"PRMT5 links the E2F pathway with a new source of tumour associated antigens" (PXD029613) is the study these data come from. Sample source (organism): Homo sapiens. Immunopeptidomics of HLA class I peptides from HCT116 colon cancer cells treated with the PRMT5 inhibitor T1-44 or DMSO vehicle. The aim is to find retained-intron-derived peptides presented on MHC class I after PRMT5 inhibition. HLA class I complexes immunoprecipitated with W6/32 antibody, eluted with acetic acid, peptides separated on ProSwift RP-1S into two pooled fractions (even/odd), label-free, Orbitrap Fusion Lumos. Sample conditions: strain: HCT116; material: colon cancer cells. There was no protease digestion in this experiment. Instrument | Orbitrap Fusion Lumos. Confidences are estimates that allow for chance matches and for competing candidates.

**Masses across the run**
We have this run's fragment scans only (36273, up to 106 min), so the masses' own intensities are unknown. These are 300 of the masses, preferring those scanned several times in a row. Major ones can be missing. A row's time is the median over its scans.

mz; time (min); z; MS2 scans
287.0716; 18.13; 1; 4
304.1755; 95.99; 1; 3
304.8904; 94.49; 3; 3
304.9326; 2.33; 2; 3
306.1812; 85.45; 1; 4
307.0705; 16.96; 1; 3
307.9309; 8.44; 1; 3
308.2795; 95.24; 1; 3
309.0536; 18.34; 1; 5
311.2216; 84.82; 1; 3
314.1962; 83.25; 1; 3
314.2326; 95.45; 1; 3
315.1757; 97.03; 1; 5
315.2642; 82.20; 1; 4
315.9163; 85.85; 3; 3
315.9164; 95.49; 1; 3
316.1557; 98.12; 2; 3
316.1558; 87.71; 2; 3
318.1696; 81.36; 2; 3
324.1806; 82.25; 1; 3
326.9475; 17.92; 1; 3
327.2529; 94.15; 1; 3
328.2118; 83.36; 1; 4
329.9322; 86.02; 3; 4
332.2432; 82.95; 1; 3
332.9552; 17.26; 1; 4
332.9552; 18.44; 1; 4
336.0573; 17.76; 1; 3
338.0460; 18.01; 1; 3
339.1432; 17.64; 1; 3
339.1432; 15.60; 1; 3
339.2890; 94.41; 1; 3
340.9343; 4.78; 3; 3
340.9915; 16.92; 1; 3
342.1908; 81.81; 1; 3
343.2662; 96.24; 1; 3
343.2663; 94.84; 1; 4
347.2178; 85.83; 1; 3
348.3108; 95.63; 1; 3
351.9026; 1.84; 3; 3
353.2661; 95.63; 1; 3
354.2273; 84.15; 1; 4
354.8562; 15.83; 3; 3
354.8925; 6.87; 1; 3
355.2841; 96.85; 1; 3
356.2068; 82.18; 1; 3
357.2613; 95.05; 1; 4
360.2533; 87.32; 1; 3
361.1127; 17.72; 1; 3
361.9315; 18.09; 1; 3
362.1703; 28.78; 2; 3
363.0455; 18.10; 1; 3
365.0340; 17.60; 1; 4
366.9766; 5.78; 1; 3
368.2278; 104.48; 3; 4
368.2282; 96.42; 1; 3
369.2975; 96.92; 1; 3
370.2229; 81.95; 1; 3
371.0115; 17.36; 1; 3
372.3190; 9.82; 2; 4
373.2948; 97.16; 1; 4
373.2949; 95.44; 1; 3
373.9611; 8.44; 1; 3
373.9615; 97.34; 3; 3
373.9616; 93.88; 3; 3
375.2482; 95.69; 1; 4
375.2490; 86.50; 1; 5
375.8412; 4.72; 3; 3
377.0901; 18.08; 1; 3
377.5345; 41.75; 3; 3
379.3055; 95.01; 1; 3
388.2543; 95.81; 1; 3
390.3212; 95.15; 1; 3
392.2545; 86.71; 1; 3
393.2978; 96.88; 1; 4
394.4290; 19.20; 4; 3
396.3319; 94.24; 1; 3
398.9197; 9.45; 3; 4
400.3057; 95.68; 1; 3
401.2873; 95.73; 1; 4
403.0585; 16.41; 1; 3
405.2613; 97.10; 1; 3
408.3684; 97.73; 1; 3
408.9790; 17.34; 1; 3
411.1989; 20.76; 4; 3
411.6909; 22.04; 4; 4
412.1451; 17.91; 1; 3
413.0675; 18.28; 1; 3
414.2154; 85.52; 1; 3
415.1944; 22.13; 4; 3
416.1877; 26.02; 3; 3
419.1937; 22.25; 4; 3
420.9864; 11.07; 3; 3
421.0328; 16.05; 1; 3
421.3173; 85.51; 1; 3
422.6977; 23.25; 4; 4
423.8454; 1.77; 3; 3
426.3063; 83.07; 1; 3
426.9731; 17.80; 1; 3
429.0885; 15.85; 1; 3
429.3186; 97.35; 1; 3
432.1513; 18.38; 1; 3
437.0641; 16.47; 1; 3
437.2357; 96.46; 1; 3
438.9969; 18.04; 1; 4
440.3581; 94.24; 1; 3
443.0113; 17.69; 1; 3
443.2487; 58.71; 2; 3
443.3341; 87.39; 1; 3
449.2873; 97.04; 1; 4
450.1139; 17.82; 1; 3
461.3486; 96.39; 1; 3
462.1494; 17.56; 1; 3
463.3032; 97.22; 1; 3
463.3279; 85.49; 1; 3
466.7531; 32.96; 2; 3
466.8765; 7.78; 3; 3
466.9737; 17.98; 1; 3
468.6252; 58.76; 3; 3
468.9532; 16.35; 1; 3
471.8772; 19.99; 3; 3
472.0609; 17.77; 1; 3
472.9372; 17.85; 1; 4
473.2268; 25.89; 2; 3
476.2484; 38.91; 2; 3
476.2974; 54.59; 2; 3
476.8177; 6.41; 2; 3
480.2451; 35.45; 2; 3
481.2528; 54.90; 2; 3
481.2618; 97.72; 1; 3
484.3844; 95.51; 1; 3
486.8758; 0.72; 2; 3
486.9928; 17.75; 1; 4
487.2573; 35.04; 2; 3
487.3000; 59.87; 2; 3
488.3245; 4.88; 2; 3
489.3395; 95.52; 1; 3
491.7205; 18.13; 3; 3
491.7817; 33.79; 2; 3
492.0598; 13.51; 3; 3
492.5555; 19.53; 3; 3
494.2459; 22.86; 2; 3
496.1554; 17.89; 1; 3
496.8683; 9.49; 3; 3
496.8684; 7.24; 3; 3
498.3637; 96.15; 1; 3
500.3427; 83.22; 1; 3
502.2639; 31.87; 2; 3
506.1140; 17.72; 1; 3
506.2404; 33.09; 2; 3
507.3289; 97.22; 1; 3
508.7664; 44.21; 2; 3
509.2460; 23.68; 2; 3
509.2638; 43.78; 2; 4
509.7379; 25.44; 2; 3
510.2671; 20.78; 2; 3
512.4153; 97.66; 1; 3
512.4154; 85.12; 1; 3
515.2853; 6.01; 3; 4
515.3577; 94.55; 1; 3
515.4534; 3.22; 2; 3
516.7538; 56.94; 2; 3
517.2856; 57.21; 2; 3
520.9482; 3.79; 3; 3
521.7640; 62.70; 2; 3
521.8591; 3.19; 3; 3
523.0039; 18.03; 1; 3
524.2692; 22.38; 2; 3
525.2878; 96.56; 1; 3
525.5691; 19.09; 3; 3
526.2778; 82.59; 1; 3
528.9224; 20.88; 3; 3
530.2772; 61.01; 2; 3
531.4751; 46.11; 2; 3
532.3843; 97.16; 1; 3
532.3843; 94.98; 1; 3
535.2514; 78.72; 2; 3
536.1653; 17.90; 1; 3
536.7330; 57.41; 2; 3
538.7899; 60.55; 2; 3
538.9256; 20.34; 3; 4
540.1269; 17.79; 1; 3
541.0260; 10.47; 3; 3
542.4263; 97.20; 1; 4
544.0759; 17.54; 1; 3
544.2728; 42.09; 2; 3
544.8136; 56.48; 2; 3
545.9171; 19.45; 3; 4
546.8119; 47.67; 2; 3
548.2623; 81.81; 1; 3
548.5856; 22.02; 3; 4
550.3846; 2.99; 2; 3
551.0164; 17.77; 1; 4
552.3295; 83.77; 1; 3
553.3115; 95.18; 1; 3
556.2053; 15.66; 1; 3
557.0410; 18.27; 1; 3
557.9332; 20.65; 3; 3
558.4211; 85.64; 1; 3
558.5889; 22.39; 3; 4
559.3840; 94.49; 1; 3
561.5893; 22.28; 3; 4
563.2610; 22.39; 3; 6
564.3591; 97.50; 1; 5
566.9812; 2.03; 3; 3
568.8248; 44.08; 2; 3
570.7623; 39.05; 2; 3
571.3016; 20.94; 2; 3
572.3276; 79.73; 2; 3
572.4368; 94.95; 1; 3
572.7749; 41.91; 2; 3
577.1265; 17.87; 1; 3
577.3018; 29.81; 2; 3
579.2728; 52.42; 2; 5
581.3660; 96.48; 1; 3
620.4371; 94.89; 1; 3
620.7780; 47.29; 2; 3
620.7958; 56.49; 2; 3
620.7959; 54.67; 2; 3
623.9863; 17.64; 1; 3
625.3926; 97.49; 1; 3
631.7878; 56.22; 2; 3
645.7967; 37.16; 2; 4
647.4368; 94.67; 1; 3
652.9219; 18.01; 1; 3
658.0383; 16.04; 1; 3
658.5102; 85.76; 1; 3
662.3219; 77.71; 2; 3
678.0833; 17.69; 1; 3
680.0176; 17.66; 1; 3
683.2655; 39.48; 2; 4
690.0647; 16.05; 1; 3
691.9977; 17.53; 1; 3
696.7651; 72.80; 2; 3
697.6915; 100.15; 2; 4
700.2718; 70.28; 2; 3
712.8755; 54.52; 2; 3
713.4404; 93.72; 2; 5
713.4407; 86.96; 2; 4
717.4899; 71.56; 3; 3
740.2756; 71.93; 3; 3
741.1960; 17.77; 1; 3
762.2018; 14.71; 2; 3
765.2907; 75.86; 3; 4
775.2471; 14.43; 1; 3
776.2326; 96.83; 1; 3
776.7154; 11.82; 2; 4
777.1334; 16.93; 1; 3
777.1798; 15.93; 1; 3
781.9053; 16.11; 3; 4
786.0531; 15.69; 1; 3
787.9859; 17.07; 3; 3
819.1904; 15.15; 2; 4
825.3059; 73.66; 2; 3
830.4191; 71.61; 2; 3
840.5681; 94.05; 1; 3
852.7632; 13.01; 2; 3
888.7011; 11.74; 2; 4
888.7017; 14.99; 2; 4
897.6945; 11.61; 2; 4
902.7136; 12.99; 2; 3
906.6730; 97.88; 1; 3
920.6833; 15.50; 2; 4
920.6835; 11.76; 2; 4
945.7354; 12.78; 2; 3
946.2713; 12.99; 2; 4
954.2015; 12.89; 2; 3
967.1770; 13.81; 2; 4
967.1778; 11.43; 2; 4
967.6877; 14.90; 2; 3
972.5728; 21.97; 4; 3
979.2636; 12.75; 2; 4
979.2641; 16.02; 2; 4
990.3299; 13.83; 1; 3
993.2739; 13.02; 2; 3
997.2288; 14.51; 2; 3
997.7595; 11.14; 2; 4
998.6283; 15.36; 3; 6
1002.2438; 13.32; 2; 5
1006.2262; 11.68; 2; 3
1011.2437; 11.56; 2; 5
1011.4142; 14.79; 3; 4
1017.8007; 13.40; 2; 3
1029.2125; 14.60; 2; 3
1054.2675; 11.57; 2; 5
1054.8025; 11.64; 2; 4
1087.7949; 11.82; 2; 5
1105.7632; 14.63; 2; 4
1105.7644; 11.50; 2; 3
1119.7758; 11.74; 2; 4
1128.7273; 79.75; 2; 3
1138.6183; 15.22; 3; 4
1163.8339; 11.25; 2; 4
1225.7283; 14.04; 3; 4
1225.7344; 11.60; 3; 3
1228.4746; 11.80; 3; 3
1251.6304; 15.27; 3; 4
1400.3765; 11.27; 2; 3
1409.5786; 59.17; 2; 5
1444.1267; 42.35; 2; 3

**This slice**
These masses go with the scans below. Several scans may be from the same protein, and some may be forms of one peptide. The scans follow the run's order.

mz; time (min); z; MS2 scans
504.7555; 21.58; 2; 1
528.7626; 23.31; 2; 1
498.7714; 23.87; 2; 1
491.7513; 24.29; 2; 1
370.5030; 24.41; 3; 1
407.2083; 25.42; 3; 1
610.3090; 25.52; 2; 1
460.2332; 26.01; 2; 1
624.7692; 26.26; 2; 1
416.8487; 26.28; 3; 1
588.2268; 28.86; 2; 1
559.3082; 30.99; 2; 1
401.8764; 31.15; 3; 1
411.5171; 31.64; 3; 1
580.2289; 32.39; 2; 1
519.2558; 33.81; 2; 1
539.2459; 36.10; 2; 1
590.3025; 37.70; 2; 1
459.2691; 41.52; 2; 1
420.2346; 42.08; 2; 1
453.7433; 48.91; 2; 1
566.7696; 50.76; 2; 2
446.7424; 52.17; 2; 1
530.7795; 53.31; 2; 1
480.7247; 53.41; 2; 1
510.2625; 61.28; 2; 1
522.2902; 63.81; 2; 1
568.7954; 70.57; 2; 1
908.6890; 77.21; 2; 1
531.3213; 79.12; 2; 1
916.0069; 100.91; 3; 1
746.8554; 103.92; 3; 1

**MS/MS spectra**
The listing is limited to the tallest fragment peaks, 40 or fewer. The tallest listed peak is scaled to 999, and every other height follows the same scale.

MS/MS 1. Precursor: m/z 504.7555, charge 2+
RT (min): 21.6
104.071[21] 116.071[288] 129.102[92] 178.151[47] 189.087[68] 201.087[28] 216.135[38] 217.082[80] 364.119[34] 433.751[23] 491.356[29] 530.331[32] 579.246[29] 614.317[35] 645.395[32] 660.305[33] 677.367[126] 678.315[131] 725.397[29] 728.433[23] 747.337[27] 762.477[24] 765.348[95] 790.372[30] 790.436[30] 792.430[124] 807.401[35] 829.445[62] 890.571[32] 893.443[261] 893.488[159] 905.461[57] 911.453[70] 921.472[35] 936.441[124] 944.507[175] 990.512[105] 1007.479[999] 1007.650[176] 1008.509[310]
Call: SEM(ox)SKVSKP (prob. 99%)
Assignments: 116.071 is y1 | 189.087 is a2 | 217.082 is b2 | 364.119 is b3 | 579.246 is b5 | 614.317 is b6-CH4SO | 645.395 is y6 | 660.305 is b6-H2O | 678.315 is b6 | 728.433 is y7-CH4SO | 747.337 is b7-H2O | 765.348 is b7 | 792.430 is y7 | 829.445 is b8-CH4SO | 893.443 is b8 | 921.472 is y8 | 1008.509 is precursor

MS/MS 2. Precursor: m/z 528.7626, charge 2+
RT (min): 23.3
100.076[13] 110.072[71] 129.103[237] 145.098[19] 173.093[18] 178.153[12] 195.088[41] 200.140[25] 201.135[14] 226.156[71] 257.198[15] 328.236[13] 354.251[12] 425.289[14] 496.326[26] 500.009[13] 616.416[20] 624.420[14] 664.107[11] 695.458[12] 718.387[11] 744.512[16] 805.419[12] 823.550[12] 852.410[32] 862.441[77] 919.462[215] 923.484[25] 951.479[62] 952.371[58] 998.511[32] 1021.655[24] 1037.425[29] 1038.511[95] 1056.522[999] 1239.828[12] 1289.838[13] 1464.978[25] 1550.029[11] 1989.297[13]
Call: HGGSGGRGVSVS (prob. 99%)
Assignments: 110.072 is imm(H) | 195.088 is b2 | 718.387 is y8 | 805.419 is y9 | 852.410 is b10 | 862.441 is y10 | 919.462 is y11 | 923.484 is a11 | 951.479 is b11 | 1056.522 is precursor

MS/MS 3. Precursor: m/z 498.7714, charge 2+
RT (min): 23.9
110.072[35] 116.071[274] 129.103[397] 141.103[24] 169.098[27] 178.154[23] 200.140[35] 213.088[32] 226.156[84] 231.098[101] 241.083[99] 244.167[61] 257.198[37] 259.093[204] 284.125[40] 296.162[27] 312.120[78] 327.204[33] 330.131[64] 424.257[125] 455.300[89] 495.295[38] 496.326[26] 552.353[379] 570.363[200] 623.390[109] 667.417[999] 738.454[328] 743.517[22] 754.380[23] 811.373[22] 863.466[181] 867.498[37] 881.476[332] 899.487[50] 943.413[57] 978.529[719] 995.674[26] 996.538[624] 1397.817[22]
Call: EEAPPTKKP (prob. 99%)
Assignments: 116.071 is y1 | 141.103 is AP-CO internal | 169.098 is AP internal | 226.156 is y2-H2O | 231.098 is a2 | 241.083 is b2-H2O | 244.167 is y2 | 257.198 is KK internal | 259.093 is b2 | 296.162 is PPT internal | 312.120 is b3-H2O | 327.204 is PTK internal | 330.131 is b3 | 424.257 is PPTK internal | 455.300 is y4-H2O | 552.353 is y5-H2O | 570.363 is y5 | 667.417 is y6 | 738.454 is y7 | 863.466 is b8-H2O | 867.498 is y8 | 881.476 is b8 | 996.538 is precursor

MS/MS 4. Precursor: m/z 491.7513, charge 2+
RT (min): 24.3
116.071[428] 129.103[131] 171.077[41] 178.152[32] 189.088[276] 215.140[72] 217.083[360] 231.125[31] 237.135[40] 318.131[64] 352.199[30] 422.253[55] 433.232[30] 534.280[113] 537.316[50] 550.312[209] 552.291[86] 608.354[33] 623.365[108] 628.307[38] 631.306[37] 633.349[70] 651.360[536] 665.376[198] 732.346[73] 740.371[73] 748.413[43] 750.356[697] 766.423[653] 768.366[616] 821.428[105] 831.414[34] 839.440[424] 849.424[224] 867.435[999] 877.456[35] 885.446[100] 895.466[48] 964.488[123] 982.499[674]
Call: SETGAGKHVP (prob. 99%)
Assignments: 116.071 is y1 | 189.088 is a2 | 215.140 is y2 | 217.083 is b2 | 237.135 is HV internal | 318.131 is b3 | 352.199 is y3 | 422.253 is GKHV internal | 537.316 is y5 | 608.354 is y6 | 631.306 is b7 | 665.376 is y7 | 740.371 is a8 | 748.413 is y8-H2O | 750.356 is b8-H2O | 766.423 is y8 | 768.366 is b8 | 839.440 is a9 | 849.424 is b9-H2O | 867.435 is b9 | 877.456 is y9-H2O | 895.466 is y9 | 982.499 is precursor

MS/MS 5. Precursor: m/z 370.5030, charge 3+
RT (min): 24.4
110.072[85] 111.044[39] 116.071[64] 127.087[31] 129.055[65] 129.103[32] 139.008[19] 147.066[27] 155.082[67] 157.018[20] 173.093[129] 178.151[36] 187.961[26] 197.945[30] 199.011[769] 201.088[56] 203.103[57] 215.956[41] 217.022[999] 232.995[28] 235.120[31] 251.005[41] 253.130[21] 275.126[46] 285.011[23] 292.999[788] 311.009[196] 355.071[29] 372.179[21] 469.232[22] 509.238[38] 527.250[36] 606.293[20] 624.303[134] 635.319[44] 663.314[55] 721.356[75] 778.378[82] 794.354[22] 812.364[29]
Call: AEMGPPHHHP (prob. 99%)
Assignments: 110.072 is imm(H) | 116.071 is y1 | 173.093 is a2 | 201.088 is b2 | 235.120 is y2-H2O | 253.130 is y2 | 372.179 is y3-H2O | 509.238 is y4-H2O | 527.250 is y4 | 624.303 is y5 | 721.356 is y6 | 778.378 is y7

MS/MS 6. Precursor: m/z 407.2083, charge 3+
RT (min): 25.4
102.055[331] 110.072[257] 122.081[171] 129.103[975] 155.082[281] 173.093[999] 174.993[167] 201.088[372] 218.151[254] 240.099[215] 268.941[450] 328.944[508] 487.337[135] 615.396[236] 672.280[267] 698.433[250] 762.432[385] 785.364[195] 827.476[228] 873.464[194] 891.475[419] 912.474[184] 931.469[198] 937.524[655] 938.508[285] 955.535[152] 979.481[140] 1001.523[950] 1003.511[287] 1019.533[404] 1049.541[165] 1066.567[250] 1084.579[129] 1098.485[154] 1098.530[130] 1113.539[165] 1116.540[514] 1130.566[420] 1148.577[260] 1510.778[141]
Call: AEQEM(ox)QRIKA (prob. 99%)
Assignments: 102.055 is imm(E) | 173.093 is a2 | 201.088 is b2 | 218.151 is y2 | 487.337 is y4 | 615.396 is y5 | 698.433 is y6-CH4SO | 762.432 is y6 | 827.476 is y7-CH4SO | 873.464 is y7-H2O | 891.475 is y7 | 955.535 is y8-CH4SO | 1001.523 is y8-H2O | 1019.533 is y8 | 1066.567 is b9-CH4SO | 1084.579 is y9-CH4SO | 1113.539 is b9-NH3 | 1130.566 is b9 | 1148.577 is y9

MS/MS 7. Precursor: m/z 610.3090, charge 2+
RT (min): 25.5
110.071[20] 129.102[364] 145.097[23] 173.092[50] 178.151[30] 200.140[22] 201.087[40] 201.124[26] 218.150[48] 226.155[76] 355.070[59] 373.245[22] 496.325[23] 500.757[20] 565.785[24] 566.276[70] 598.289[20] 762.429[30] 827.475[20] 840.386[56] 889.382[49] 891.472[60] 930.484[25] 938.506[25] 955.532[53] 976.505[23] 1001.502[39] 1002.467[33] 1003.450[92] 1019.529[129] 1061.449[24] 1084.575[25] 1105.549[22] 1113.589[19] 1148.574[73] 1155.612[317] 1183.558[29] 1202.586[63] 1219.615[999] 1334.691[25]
Same neutral mass as scan 6, at another charge and at about the same time. Shared peaks include that scan's b2, y2, y6, y7, y8 and y9.
Call: AEQEM(ox)QRIKA (prob. 99%)
Assignments: 173.092 is a2 | 200.140 is y2-H2O | 201.087 is b2 | 201.124 is y2-NH3 | 218.150 is y2 | 565.785 is b9^2+ | 566.276 is y9-NH3^2+ | 762.429 is y6 | 827.475 is y7-CH4SO | 889.382 is b7 | 891.472 is y7 | 955.532 is y8-CH4SO | 1002.467 is b8 | 1019.529 is y8 | 1084.575 is y9-CH4SO | 1148.574 is y9 | 1219.615 is precursor

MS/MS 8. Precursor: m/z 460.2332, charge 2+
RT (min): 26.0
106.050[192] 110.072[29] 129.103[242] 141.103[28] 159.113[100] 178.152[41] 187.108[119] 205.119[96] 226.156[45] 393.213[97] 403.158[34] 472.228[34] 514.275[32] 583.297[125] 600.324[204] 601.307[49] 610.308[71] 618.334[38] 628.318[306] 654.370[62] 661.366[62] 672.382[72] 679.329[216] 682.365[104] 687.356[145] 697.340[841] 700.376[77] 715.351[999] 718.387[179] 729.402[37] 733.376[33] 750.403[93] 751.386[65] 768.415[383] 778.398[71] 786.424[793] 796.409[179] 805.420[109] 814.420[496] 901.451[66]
Against scan 2, the neutral mass is about 137.06 Da lighter. Recurring here: that scan's y8 and y9. Moved by the same mass: scan 2's b10 to 715.351 (b9 here), b11 to 814.420 (b10 here).
Call: GGSGGRGVSVS (prob. 99%)
Assignments: 106.050 is y1 | 187.108 is y2-H2O | 205.119 is y2 | 472.228 is b6 | 600.324 is a8 | 610.308 is b8-H2O | 628.318 is b8 | 661.366 is y7 | 687.356 is a9 | 697.340 is b9-H2O | 700.376 is y8-H2O | 715.351 is b9 | 718.387 is y8 | 786.424 is a10 | 796.409 is b10-H2O | 805.420 is y9 | 814.420 is b10

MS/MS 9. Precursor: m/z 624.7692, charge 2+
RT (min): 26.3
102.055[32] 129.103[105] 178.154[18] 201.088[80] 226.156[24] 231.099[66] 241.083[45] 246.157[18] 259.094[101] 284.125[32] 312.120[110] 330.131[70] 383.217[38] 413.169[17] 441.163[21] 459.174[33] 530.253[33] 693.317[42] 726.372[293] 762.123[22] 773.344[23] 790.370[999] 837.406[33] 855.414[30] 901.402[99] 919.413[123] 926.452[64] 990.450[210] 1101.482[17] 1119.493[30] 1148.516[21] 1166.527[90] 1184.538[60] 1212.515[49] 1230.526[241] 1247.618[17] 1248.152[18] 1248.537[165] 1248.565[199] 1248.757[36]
Call: EEAEPYM(ox)HRA (prob. 99%)
Assignments: 102.055 is a1 | 201.088 is EA internal | 231.099 is a2 | 241.083 is b2-H2O | 246.157 is y2 | 259.094 is b2 | 312.120 is b3-H2O | 330.131 is b3 | 383.217 is y3 | 441.163 is b4-H2O | 459.174 is b4 | 530.253 is y4 | 693.317 is y5 | 726.372 is y6-CH4SO | 773.344 is y6-NH3 | 790.370 is y6 | 855.414 is y7-CH4SO | 901.402 is y7-H2O | 919.413 is y7 | 926.452 is y8-CH4SO | 990.450 is y8 | 1101.482 is y9-H2O | 1119.493 is y9 | 1248.537 is precursor

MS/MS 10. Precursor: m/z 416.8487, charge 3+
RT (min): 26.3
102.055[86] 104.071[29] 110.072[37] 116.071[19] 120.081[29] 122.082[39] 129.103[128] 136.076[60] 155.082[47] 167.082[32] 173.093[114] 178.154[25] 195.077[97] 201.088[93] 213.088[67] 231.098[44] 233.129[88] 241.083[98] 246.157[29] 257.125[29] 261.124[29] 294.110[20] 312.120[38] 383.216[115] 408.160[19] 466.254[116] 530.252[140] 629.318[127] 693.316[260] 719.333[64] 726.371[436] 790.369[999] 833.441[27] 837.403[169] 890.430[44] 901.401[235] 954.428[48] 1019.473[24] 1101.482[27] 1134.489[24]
The same neutral mass as scan 9, in a different charge state and at about the same time. Shared peaks include scan 9's y2, y3, y4, y5 and y6.
Call: EEAEPYM(ox)HRA (prob. 99%)
Assignments: 102.055 is a1 | 110.072 is imm(H) | 136.076 is imm(Y) | 173.093 is EA-CO internal | 201.088 is EA internal | 231.098 is a2 | 233.129 is PY-CO internal | 241.083 is b2-H2O | 246.157 is y2 | 261.124 is PY internal | 312.120 is b3-H2O | 383.216 is y3 | 408.160 is PYM(ox) internal | 466.254 is y4-CH4SO | 530.252 is y4 | 629.318 is y5-CH4SO | 693.316 is y5 | 726.371 is y6-CH4SO | 790.369 is y6 | 901.401 is y7-H2O | 1101.482 is y9-H2O

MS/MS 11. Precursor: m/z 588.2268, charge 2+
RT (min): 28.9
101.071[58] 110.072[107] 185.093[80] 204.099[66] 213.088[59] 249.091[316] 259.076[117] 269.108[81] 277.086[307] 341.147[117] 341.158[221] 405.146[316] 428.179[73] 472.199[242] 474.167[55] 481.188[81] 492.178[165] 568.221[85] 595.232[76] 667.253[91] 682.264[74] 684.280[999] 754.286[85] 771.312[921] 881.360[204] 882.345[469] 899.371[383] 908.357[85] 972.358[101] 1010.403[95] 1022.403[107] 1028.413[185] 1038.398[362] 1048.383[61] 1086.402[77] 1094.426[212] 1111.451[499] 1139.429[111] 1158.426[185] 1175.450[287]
Call: M(ox)EQSPDMHNA (prob. 99%)
Assignments: 101.071 is imm(Q) | 110.072 is imm(H) | 185.093 is SP internal | 204.099 is y2 | 213.088 is b2-CH4SO | 249.091 is a2 | 259.076 is b2-H2O | 269.108 is MH internal | 277.086 is b2 | 341.147 is b3-CH4SO | 341.158 is y3 | 405.146 is b3 | 428.179 is b4-CH4SO | 472.199 is y4 | 474.167 is b4-H2O | 481.188 is PDMH internal | 492.178 is b4 | 595.232 is PDMHN internal | 667.253 is y6-NH3 | 684.280 is y6 | 754.286 is y7-NH3 | 771.312 is y7 | 881.360 is y8-H2O | 882.345 is y8-NH3 | 899.371 is y8 | 908.357 is b8-CH4SO | 972.358 is b8 | 1010.403 is y9-H2O | 1022.403 is b9-CH4SO | 1028.413 is y9 | 1086.402 is b9 | 1175.450 is precursor

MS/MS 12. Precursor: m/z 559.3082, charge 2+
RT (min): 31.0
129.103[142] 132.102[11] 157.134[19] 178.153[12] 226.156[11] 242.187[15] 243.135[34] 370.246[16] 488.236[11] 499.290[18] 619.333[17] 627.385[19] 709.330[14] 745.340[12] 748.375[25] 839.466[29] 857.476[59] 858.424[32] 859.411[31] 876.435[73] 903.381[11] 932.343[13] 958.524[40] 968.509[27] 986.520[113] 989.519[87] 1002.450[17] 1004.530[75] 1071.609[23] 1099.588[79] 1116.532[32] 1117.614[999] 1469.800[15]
Call: KLQEKTEEL (prob. 99%)
Assignments: 132.102 is y1 | 242.187 is b2 | 243.135 is y2-H2O | 370.246 is b3 | 488.236 is EKTE internal | 499.290 is b4 | 619.333 is y5 | 627.385 is b5 | 748.375 is y6 | 839.466 is b7-H2O | 857.476 is b7 | 858.424 is y7-H2O | 859.411 is y7-NH3 | 876.435 is y7 | 958.524 is a8 | 968.509 is b8-H2O | 986.520 is b8 | 989.519 is y8 | 1117.614 is precursor

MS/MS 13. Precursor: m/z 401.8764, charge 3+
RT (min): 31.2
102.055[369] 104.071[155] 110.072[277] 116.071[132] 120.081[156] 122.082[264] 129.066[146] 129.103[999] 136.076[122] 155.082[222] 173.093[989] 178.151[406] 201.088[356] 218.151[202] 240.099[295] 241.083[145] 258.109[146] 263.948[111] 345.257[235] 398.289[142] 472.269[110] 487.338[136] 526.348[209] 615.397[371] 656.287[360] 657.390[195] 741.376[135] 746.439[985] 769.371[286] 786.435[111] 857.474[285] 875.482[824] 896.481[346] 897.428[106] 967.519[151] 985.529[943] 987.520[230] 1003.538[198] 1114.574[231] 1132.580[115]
Against scan 6, this peptide measures about 16.00 Da lighter. Recurring here: that scan's b2, y2, y4 and y5. Shifted by that mass: that scan's b9 to 1114.574, y6 to 746.439, y7 to 875.482, y8 to 1003.538, y9 to 1132.580.
Call: AEQEMQRIKA (prob. 99%)
Assignments: 102.055 is imm(E) | 173.093 is a2 | 201.088 is b2 | 218.151 is y2 | 240.099 is EQ-H2O internal | 258.109 is EQ internal | 398.289 is RIK internal | 487.338 is y4 | 526.348 is QRIK internal | 615.397 is y5 | 746.439 is y6 | 857.474 is y7-H2O | 875.482 is y7 | 985.529 is y8-H2O | 1003.538 is y8 | 1114.574 is b9 | 1132.580 is y9

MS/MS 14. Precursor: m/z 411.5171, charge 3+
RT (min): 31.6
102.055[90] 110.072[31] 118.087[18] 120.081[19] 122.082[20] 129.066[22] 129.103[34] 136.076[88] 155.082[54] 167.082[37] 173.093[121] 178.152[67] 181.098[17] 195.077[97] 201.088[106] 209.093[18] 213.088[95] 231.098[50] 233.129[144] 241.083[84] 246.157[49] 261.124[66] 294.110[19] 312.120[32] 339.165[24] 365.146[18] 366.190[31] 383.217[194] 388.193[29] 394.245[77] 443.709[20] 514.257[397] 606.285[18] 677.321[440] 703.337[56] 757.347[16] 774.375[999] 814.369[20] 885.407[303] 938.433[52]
Compared with scan 9, this peptide measures about 15.99 Da lighter. The peaks in common include that scan's y2 and y3. Moved by the same mass: that scan's y4 to 514.257, y5 to 677.321, y6 to 774.375.
Call: EEAEPYMHRA (prob. 99%)
Assignments: 102.055 is a1 | 110.072 is imm(H) | 136.076 is imm(Y) | 173.093 is EA-CO internal | 201.088 is EA internal | 231.098 is a2 | 233.129 is PY-CO internal | 241.083 is b2-H2O | 246.157 is y2 | 261.124 is PY internal | 312.120 is b3-H2O | 339.165 is y5^2+ | 366.190 is y3-NH3 | 383.217 is y3 | 514.257 is y4 | 677.321 is y5 | 757.347 is y6-NH3 | 774.375 is y6 | 885.407 is y7-H2O

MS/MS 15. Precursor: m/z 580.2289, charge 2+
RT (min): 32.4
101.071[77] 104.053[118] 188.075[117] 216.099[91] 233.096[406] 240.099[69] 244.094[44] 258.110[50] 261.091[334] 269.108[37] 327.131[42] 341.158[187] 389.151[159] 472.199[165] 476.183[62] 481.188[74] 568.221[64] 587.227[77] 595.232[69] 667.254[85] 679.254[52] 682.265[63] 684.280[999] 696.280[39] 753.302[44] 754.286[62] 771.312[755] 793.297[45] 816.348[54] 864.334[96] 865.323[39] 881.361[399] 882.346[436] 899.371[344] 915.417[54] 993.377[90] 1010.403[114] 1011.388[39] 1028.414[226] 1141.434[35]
Against scan 11, the neutral mass is about 16.00 Da lighter. Shared peaks include that scan's y3, y4, y6, y7, y8 and y9. Moved by the same mass: scan 11's b2 to 261.091, b3 to 389.151, b4 to 476.183.
Call: MEQSPDMHNA (prob. 99%)
Assignments: 101.071 is imm(Q) | 104.053 is imm(M) | 216.099 is QS internal | 233.096 is a2 | 240.099 is EQ-H2O internal | 258.110 is EQ internal | 261.091 is b2 | 269.108 is MH internal | 341.158 is y3 | 389.151 is b3 | 472.199 is y4 | 476.183 is b4 | 481.188 is PDMH internal | 587.227 is y5 | 595.232 is PDMHN internal | 667.254 is y6-NH3 | 684.280 is y6 | 753.302 is y7-H2O | 754.286 is y7-NH3 | 771.312 is y7 | 881.361 is y8-H2O | 882.346 is y8-NH3 | 899.371 is y8 | 1010.403 is y9-H2O | 1011.388 is y9-NH3 | 1028.414 is y9

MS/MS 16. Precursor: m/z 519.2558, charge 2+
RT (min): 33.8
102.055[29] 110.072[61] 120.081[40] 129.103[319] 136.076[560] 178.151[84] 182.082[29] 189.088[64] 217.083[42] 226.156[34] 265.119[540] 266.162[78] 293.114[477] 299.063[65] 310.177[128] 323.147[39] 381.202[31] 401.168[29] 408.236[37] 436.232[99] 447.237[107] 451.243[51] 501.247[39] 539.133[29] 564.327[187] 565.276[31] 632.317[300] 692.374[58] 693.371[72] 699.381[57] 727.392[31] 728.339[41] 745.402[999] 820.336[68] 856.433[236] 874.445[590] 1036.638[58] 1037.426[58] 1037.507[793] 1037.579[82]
Call: YEINAHKY (prob. 99%)
Assignments: 102.055 is imm(E) | 110.072 is imm(H) | 136.076 is imm(Y) | 182.082 is y1 | 265.119 is a2 | 266.162 is HK internal | 293.114 is b2 | 310.177 is y2 | 323.147 is NAH internal | 436.232 is INAH internal | 447.237 is y3 | 451.243 is NAHK internal | 501.247 is y4-NH3 | 632.317 is y5 | 728.339 is b6 | 745.402 is y6 | 856.433 is b7 | 874.445 is y7 | 1037.507 is precursor

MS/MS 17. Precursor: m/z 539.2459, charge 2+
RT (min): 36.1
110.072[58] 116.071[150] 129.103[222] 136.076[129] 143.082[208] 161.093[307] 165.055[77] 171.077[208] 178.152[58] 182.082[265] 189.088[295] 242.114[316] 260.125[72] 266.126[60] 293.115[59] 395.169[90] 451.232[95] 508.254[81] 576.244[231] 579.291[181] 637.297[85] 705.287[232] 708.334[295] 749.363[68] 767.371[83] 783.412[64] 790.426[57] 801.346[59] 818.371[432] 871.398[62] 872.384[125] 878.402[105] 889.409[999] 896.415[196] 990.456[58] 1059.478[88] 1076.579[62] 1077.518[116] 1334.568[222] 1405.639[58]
Call: STALEHQEY (prob. 99%)
Assignments: 110.072 is imm(H) | 136.076 is imm(Y) | 161.093 is a2 | 171.077 is b2-H2O | 182.082 is y1 | 189.088 is b2 | 242.114 is b3-H2O | 260.125 is b3 | 266.126 is HQ internal | 293.115 is y2-H2O | 395.169 is EHQ internal | 451.232 is ALEH internal | 508.254 is LEHQ internal | 576.244 is y4 | 705.287 is y5 | 749.363 is b7-H2O | 767.371 is b7 | 801.346 is y6-NH3 | 818.371 is y6 | 871.398 is y7-H2O | 872.384 is y7-NH3 | 878.402 is b8-H2O | 889.409 is y7 | 896.415 is b8 | 990.456 is y8

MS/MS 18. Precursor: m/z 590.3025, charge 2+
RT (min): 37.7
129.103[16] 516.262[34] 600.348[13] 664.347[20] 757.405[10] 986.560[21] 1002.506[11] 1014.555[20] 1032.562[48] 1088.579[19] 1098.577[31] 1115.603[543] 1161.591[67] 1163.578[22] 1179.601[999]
Call: RMIDIQTRM(ox) (prob. 90%)
Assignments: 516.262 is b4 | 600.348 is y5-CH4SO | 664.347 is y5 | 757.405 is b6 | 986.560 is a8 | 1014.555 is b8 | 1179.601 is precursor

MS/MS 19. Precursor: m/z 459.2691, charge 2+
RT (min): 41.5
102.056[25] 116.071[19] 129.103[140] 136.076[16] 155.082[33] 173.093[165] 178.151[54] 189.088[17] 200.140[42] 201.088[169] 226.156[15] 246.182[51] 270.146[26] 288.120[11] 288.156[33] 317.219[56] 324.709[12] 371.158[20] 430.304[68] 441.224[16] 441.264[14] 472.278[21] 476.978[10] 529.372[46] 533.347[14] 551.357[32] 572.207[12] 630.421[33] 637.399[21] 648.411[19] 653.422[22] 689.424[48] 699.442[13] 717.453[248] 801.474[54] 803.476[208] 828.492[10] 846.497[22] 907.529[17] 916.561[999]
Call: AESTVIAKV (prob. 99%)
Assignments: 102.056 is imm(E) | 173.093 is a2 | 201.088 is b2 | 246.182 is y2 | 270.146 is STV-H2O internal | 288.120 is b3 | 288.156 is STV internal | 317.219 is y3 | 371.158 is b4-H2O | 430.304 is y4 | 529.372 is y5 | 630.421 is y6 | 699.442 is y7-H2O | 717.453 is y7 | 828.492 is y8-H2O | 846.497 is y8

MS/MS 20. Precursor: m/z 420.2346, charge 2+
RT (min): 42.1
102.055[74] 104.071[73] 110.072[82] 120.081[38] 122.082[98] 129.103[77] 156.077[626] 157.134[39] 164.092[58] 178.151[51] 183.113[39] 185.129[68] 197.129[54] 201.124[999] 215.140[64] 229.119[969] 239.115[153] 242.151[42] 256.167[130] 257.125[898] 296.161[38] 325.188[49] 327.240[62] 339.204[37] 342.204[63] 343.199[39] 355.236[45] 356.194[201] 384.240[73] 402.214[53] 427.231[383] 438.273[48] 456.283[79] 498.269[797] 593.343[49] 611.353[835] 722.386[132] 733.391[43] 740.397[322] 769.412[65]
Call: VEIAAVTH (prob. 99%)
Assignments: 102.055 is imm(E) | 110.072 is imm(H) | 156.077 is y1 | 157.134 is IA-CO internal | 185.129 is IA internal | 201.124 is a2 | 229.119 is b2 | 239.115 is y2-H2O | 242.151 is AAV internal | 256.167 is IAA internal | 257.125 is y2 | 342.204 is b3 | 343.199 is AAVT internal | 355.236 is IAAV internal | 356.194 is y3 | 427.231 is y4 | 498.269 is y5 | 593.343 is y6-H2O | 611.353 is y6 | 722.386 is y7-H2O | 740.397 is y7

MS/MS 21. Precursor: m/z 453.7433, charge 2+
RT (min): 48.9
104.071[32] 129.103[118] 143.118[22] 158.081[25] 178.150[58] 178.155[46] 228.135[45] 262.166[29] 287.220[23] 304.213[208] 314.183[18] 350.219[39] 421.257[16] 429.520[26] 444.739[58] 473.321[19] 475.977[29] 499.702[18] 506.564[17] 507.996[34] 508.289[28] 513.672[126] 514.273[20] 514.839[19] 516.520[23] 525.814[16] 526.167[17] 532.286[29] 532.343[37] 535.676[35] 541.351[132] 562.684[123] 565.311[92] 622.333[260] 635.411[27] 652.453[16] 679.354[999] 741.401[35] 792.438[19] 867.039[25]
Call: GGLGGGSVRF (prob. 99%)
Assignments: 228.135 is b3 | 421.257 is y3 | 444.739 is precursor-H2O^2+ | 508.289 is y4 | 565.311 is y5 | 622.333 is y6 | 679.354 is y7 | 741.401 is b9 | 792.438 is y8

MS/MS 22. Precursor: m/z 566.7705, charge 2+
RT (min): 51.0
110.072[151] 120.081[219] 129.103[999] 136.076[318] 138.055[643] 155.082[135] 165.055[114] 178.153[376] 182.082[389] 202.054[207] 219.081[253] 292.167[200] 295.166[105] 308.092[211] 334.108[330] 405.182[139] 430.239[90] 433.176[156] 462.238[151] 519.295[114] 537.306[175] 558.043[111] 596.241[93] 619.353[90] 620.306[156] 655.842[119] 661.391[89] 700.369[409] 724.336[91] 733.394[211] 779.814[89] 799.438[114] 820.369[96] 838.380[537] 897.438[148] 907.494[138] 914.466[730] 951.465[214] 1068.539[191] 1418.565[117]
Call: AM(ox)DVYKNLY (prob. 99%)
Assignments: 136.076 is imm(Y) | 155.082 is b2-CH4SO | 182.082 is y1 | 219.081 is b2 | 292.167 is YK internal | 295.166 is y2 | 334.108 is b3 | 405.182 is a4 | 433.176 is b4 | 519.295 is y4-H2O | 537.306 is y4 | 596.241 is b5 | 700.369 is y5 | 724.336 is b6 | 799.438 is y6 | 820.369 is b7-H2O | 838.380 is b7 | 897.438 is y7-NH3 | 914.466 is y7 | 951.465 is b8

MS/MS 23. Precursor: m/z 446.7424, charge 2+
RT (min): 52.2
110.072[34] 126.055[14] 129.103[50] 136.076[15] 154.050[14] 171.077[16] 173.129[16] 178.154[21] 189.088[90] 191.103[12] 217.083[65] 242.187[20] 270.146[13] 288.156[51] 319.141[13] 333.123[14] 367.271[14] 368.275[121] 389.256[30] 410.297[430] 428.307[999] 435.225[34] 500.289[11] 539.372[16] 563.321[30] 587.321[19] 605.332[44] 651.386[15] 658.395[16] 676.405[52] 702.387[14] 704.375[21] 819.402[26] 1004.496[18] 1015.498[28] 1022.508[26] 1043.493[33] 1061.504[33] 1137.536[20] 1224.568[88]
Call: SEIKFPTA (prob. 99%)
Assignments: 189.088 is a2 | 191.103 is y2 | 217.083 is b2 | 270.146 is y3-H2O | 288.156 is y3 | 435.225 is y4 | 563.321 is y5 | 587.321 is b5-H2O | 605.332 is b5 | 658.395 is y6-H2O | 676.405 is y6 | 702.387 is b6

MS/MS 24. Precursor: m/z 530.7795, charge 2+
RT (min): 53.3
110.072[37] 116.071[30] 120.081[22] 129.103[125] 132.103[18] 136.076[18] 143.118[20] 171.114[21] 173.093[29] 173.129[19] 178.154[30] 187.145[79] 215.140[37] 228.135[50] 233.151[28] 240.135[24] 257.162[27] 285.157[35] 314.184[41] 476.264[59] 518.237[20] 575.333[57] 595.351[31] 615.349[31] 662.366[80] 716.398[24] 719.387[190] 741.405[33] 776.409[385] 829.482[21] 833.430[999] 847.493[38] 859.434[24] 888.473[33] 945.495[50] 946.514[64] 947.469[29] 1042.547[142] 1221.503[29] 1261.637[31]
Compared with scan 21, the neutral mass is about 154.07 Da heavier. The peaks in common include that scan's b3 and b9. Moved by the same mass: that scan's y3 to 575.333 (y5 here), y4 to 662.366 (y6 here), y5 to 719.387 (y7 here), y6 to 776.409 (y8 here), y7 to 833.430 (y9 here).
Call: GGLGGGSVRFGP (prob. 99%)
Assignments: 116.071 is y1 | 120.081 is imm(F) | 143.118 is GL-CO internal | 171.114 is GL internal | 173.093 is y2 | 228.135 is b3 | 257.162 is a4 | 285.157 is b4 | 476.264 is y4 | 575.333 is y5 | 662.366 is y6 | 719.387 is y7 | 741.405 is b9 | 776.409 is y8 | 833.430 is y9 | 888.473 is b10 | 945.495 is b11 | 946.514 is y10

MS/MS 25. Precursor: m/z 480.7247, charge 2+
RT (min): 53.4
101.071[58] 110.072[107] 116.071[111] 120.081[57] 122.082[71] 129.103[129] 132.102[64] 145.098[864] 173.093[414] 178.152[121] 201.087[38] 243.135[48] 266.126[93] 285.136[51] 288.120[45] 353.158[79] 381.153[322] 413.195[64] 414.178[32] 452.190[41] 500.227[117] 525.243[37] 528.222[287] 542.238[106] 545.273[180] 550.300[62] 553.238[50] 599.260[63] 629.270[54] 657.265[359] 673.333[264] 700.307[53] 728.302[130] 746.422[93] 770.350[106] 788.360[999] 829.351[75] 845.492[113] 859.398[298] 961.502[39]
Call: TADGAHFEL (prob. 99%)
Assignments: 110.072 is imm(H) | 120.081 is imm(F) | 132.102 is y1 | 145.098 is a2 | 173.093 is b2 | 243.135 is y2-H2O | 266.126 is GAH internal | 285.136 is HF internal | 288.120 is b3 | 381.153 is DGAH internal | 413.195 is GAHF internal | 414.178 is HFE internal | 525.243 is a6 | 545.273 is y4 | 553.238 is b6 | 673.333 is y6 | 700.307 is b7 | 770.350 is y7-H2O | 788.360 is y7 | 829.351 is b8 | 859.398 is y8

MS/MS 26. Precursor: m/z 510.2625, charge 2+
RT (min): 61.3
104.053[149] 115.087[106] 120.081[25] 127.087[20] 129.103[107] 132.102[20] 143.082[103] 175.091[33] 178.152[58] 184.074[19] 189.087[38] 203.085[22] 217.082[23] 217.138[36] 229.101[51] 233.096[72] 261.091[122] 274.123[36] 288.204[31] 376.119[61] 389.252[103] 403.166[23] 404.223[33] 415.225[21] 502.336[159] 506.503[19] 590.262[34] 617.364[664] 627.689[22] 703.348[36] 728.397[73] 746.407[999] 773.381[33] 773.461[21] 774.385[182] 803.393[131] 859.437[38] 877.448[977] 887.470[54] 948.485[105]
Call: AAMEDLTRL (prob. 99%)
Assignments: 104.053 is imm(M) | 115.087 is a2 | 132.102 is y1 | 143.082 is b2 | 175.091 is AM-CO internal | 203.085 is AM internal | 233.096 is ME-CO internal | 261.091 is ME internal | 274.123 is b3 | 288.204 is y2 | 376.119 is MED internal | 389.252 is y3 | 403.166 is b4 | 502.336 is y4 | 617.364 is y5 | 728.397 is y6-H2O | 746.407 is y6 | 859.437 is y7-H2O | 877.448 is y7 | 948.485 is y8

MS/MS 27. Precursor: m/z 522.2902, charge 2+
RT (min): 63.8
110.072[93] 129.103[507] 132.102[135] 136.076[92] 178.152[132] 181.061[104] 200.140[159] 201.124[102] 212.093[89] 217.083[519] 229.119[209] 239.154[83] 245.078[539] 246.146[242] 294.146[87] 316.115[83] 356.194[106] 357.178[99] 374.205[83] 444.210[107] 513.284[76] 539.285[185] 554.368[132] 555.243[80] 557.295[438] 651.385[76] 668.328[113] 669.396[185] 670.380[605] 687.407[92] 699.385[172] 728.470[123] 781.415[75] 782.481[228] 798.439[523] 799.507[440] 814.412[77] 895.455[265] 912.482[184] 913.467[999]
Call: DEAKLIQNL (prob. 99%)
Assignments: 132.102 is y1 | 200.140 is AK internal | 217.083 is a2 | 229.119 is y2-NH3 | 245.078 is b2 | 246.146 is y2 | 316.115 is b3 | 356.194 is y3-H2O | 357.178 is y3-NH3 | 374.205 is y3 | 444.210 is b4 | 513.284 is precursor-H2O^2+ | 539.285 is b5-H2O | 557.295 is b5 | 670.380 is b6 | 728.470 is y6 | 781.415 is b7-NH3 | 782.481 is y7-NH3 | 798.439 is b7 | 799.507 is y7 | 895.455 is b8-NH3 | 912.482 is b8

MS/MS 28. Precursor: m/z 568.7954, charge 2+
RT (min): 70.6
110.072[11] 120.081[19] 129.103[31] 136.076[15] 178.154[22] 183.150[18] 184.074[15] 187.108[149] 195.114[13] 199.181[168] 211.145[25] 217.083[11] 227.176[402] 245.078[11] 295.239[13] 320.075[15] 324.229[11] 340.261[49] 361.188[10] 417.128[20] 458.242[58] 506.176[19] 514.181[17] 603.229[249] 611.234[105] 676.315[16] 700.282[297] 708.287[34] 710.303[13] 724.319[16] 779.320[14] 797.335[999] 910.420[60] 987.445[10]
Call: not identified

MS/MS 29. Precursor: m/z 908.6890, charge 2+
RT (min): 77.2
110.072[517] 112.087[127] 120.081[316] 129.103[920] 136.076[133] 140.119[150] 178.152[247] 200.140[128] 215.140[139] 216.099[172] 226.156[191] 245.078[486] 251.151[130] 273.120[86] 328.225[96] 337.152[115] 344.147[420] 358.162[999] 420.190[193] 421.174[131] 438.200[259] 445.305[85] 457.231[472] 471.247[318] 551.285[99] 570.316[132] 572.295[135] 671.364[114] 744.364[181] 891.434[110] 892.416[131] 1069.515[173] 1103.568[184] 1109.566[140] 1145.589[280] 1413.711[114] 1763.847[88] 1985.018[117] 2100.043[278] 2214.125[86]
Call: unknown

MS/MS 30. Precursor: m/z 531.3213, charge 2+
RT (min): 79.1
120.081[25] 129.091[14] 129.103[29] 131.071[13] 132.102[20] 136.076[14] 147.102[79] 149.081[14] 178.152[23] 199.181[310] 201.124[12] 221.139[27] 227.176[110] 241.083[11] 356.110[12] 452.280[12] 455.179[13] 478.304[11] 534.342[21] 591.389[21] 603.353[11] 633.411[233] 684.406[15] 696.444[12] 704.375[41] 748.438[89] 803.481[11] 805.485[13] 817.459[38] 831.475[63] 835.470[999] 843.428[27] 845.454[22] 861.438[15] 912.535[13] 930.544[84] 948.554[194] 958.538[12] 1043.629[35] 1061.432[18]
Call: LLSDVRFVL (prob. 99%)
Assignments: 120.081 is imm(F) | 132.102 is y1 | 199.181 is a2 | 201.124 is LS internal | 227.176 is b2 | 534.342 is y4 | 633.411 is y5 | 684.406 is b6 | 748.438 is y6 | 803.481 is a7 | 817.459 is y7-H2O | 831.475 is b7 | 835.470 is y7 | 912.535 is b8-H2O | 930.544 is b8 | 948.554 is y8
Likely co-fragmented peptide: EEDVLKFLA [z=2] - 478.304 is y4 | 591.389 is y5 | 805.485 is y7 | 861.438 is b7

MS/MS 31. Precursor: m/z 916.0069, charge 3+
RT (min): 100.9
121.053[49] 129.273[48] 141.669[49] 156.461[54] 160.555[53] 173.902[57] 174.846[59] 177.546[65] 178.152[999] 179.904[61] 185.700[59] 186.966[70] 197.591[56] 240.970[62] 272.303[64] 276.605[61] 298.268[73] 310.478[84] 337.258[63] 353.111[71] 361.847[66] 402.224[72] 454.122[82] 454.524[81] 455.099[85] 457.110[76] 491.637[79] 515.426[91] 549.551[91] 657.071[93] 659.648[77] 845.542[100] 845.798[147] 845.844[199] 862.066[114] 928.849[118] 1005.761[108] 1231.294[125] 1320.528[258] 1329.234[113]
Call: no reliable match

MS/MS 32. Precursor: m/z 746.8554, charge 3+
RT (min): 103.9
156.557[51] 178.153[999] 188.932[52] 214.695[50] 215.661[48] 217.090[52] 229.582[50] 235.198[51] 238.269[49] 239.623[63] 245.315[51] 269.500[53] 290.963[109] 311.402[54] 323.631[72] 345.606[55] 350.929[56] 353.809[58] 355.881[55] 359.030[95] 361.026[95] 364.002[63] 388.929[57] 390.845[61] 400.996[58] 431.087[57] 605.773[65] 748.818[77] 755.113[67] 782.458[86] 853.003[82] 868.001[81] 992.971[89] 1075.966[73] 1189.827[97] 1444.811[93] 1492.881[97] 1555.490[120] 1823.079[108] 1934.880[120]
Call: no confident match

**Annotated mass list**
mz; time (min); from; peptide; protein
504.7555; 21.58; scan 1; SEM(ox)SKVSKP; GTF3C2
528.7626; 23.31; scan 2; HGGSGGRGVSVS; KRT19 (or a close relative)
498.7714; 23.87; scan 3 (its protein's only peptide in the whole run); EEAPPTKKP; CCNB3 (rests on one peptide)
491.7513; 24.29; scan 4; SETGAGKHVP; TUBA1C (or a close relative)
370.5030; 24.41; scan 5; AEMGPPHHHP; CHERP
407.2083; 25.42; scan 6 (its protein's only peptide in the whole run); AEQEM(ox)QRIKA; NF2 (rests on one peptide)
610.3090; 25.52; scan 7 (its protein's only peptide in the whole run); AEQEM(ox)QRIKA; NF2 (rests on one peptide)
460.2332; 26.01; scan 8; GGSGGRGVSVS; KRT19 (or a close relative)
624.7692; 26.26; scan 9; EEAEPYM(ox)HRA; TAOK2
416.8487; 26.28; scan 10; EEAEPYM(ox)HRA; TAOK2
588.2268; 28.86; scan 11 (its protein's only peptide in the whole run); M(ox)EQSPDMHNA; SOX11 (or a close relative) (rests on one peptide)
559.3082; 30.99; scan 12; KLQEKTEEL; MYO5C
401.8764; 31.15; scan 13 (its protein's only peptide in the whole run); AEQEMQRIKA; NF2 (rests on one peptide)
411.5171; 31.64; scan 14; EEAEPYMHRA; TAOK2
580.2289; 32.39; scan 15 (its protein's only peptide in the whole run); MEQSPDMHNA; SOX11 (or a close relative) (rests on one peptide)
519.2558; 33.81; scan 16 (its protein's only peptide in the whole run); YEINAHKY; METTL2A (or a close relative) (rests on one peptide)
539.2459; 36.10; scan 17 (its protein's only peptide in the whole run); STALEHQEY; C1QBP (rests on one peptide)
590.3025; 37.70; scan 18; RMIDIQTRM(ox); BUD23
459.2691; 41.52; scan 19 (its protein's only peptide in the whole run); AESTVIAKV; TARS3 (rests on one peptide)
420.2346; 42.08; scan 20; VEIAAVTH; TAOK2
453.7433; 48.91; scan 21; GGLGGGSVRF; KRT19 (or a close relative)
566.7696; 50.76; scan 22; AM(ox)DVYKNLY; EIF3E
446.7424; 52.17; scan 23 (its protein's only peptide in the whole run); SEIKFPTA; LCORL (rests on one peptide)
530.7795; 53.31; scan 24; GGLGGGSVRFGP; KRT19 (or a close relative)
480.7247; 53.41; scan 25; TADGAHFEL; CHERP
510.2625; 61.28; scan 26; AAMEDLTRL; EIF3E
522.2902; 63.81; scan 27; DEAKLIQNL; MYO5C
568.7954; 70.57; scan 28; unknown; -
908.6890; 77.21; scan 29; unknown; -
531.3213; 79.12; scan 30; LLSDVRFVL; BTBD1
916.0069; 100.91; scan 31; unknown; -
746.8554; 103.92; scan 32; unknown; -

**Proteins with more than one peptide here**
- Scans 2, 8, 21 and 24: 4 peptides of Keratin, type I cytoskeletal 19 (KRT19, P08727). These scans cover residues 16-27 and 37-48 of its 400 residues.
- Scans 5 and 25: 2 peptides of Calcium homeostasis endoplasmic reticulum protein (CHERP, Q8IWX8). These scans cover residues 202-210 and 580-589 of its 916 residues.
- Scans 9, 10, 14 and 20: 2 peptides of Serine/threonine-protein kinase TAO2 (TAOK2, Q9UL54). These scans cover residues 126-133 and 333-342 of its 1235 residues.
- Scans 12 and 27: 2 peptides of Unconventional myosin-Vc (MYO5C, Q9NQX4). These scans cover residues 978-986 and 1370-1378 of its 1742 residues.
- Scans 22 and 26: 2 peptides of Eukaryotic translation initiation factor 3 subunit E (EIF3E, P60228). These scans cover residues 54-62 and 184-192 of its 445 residues.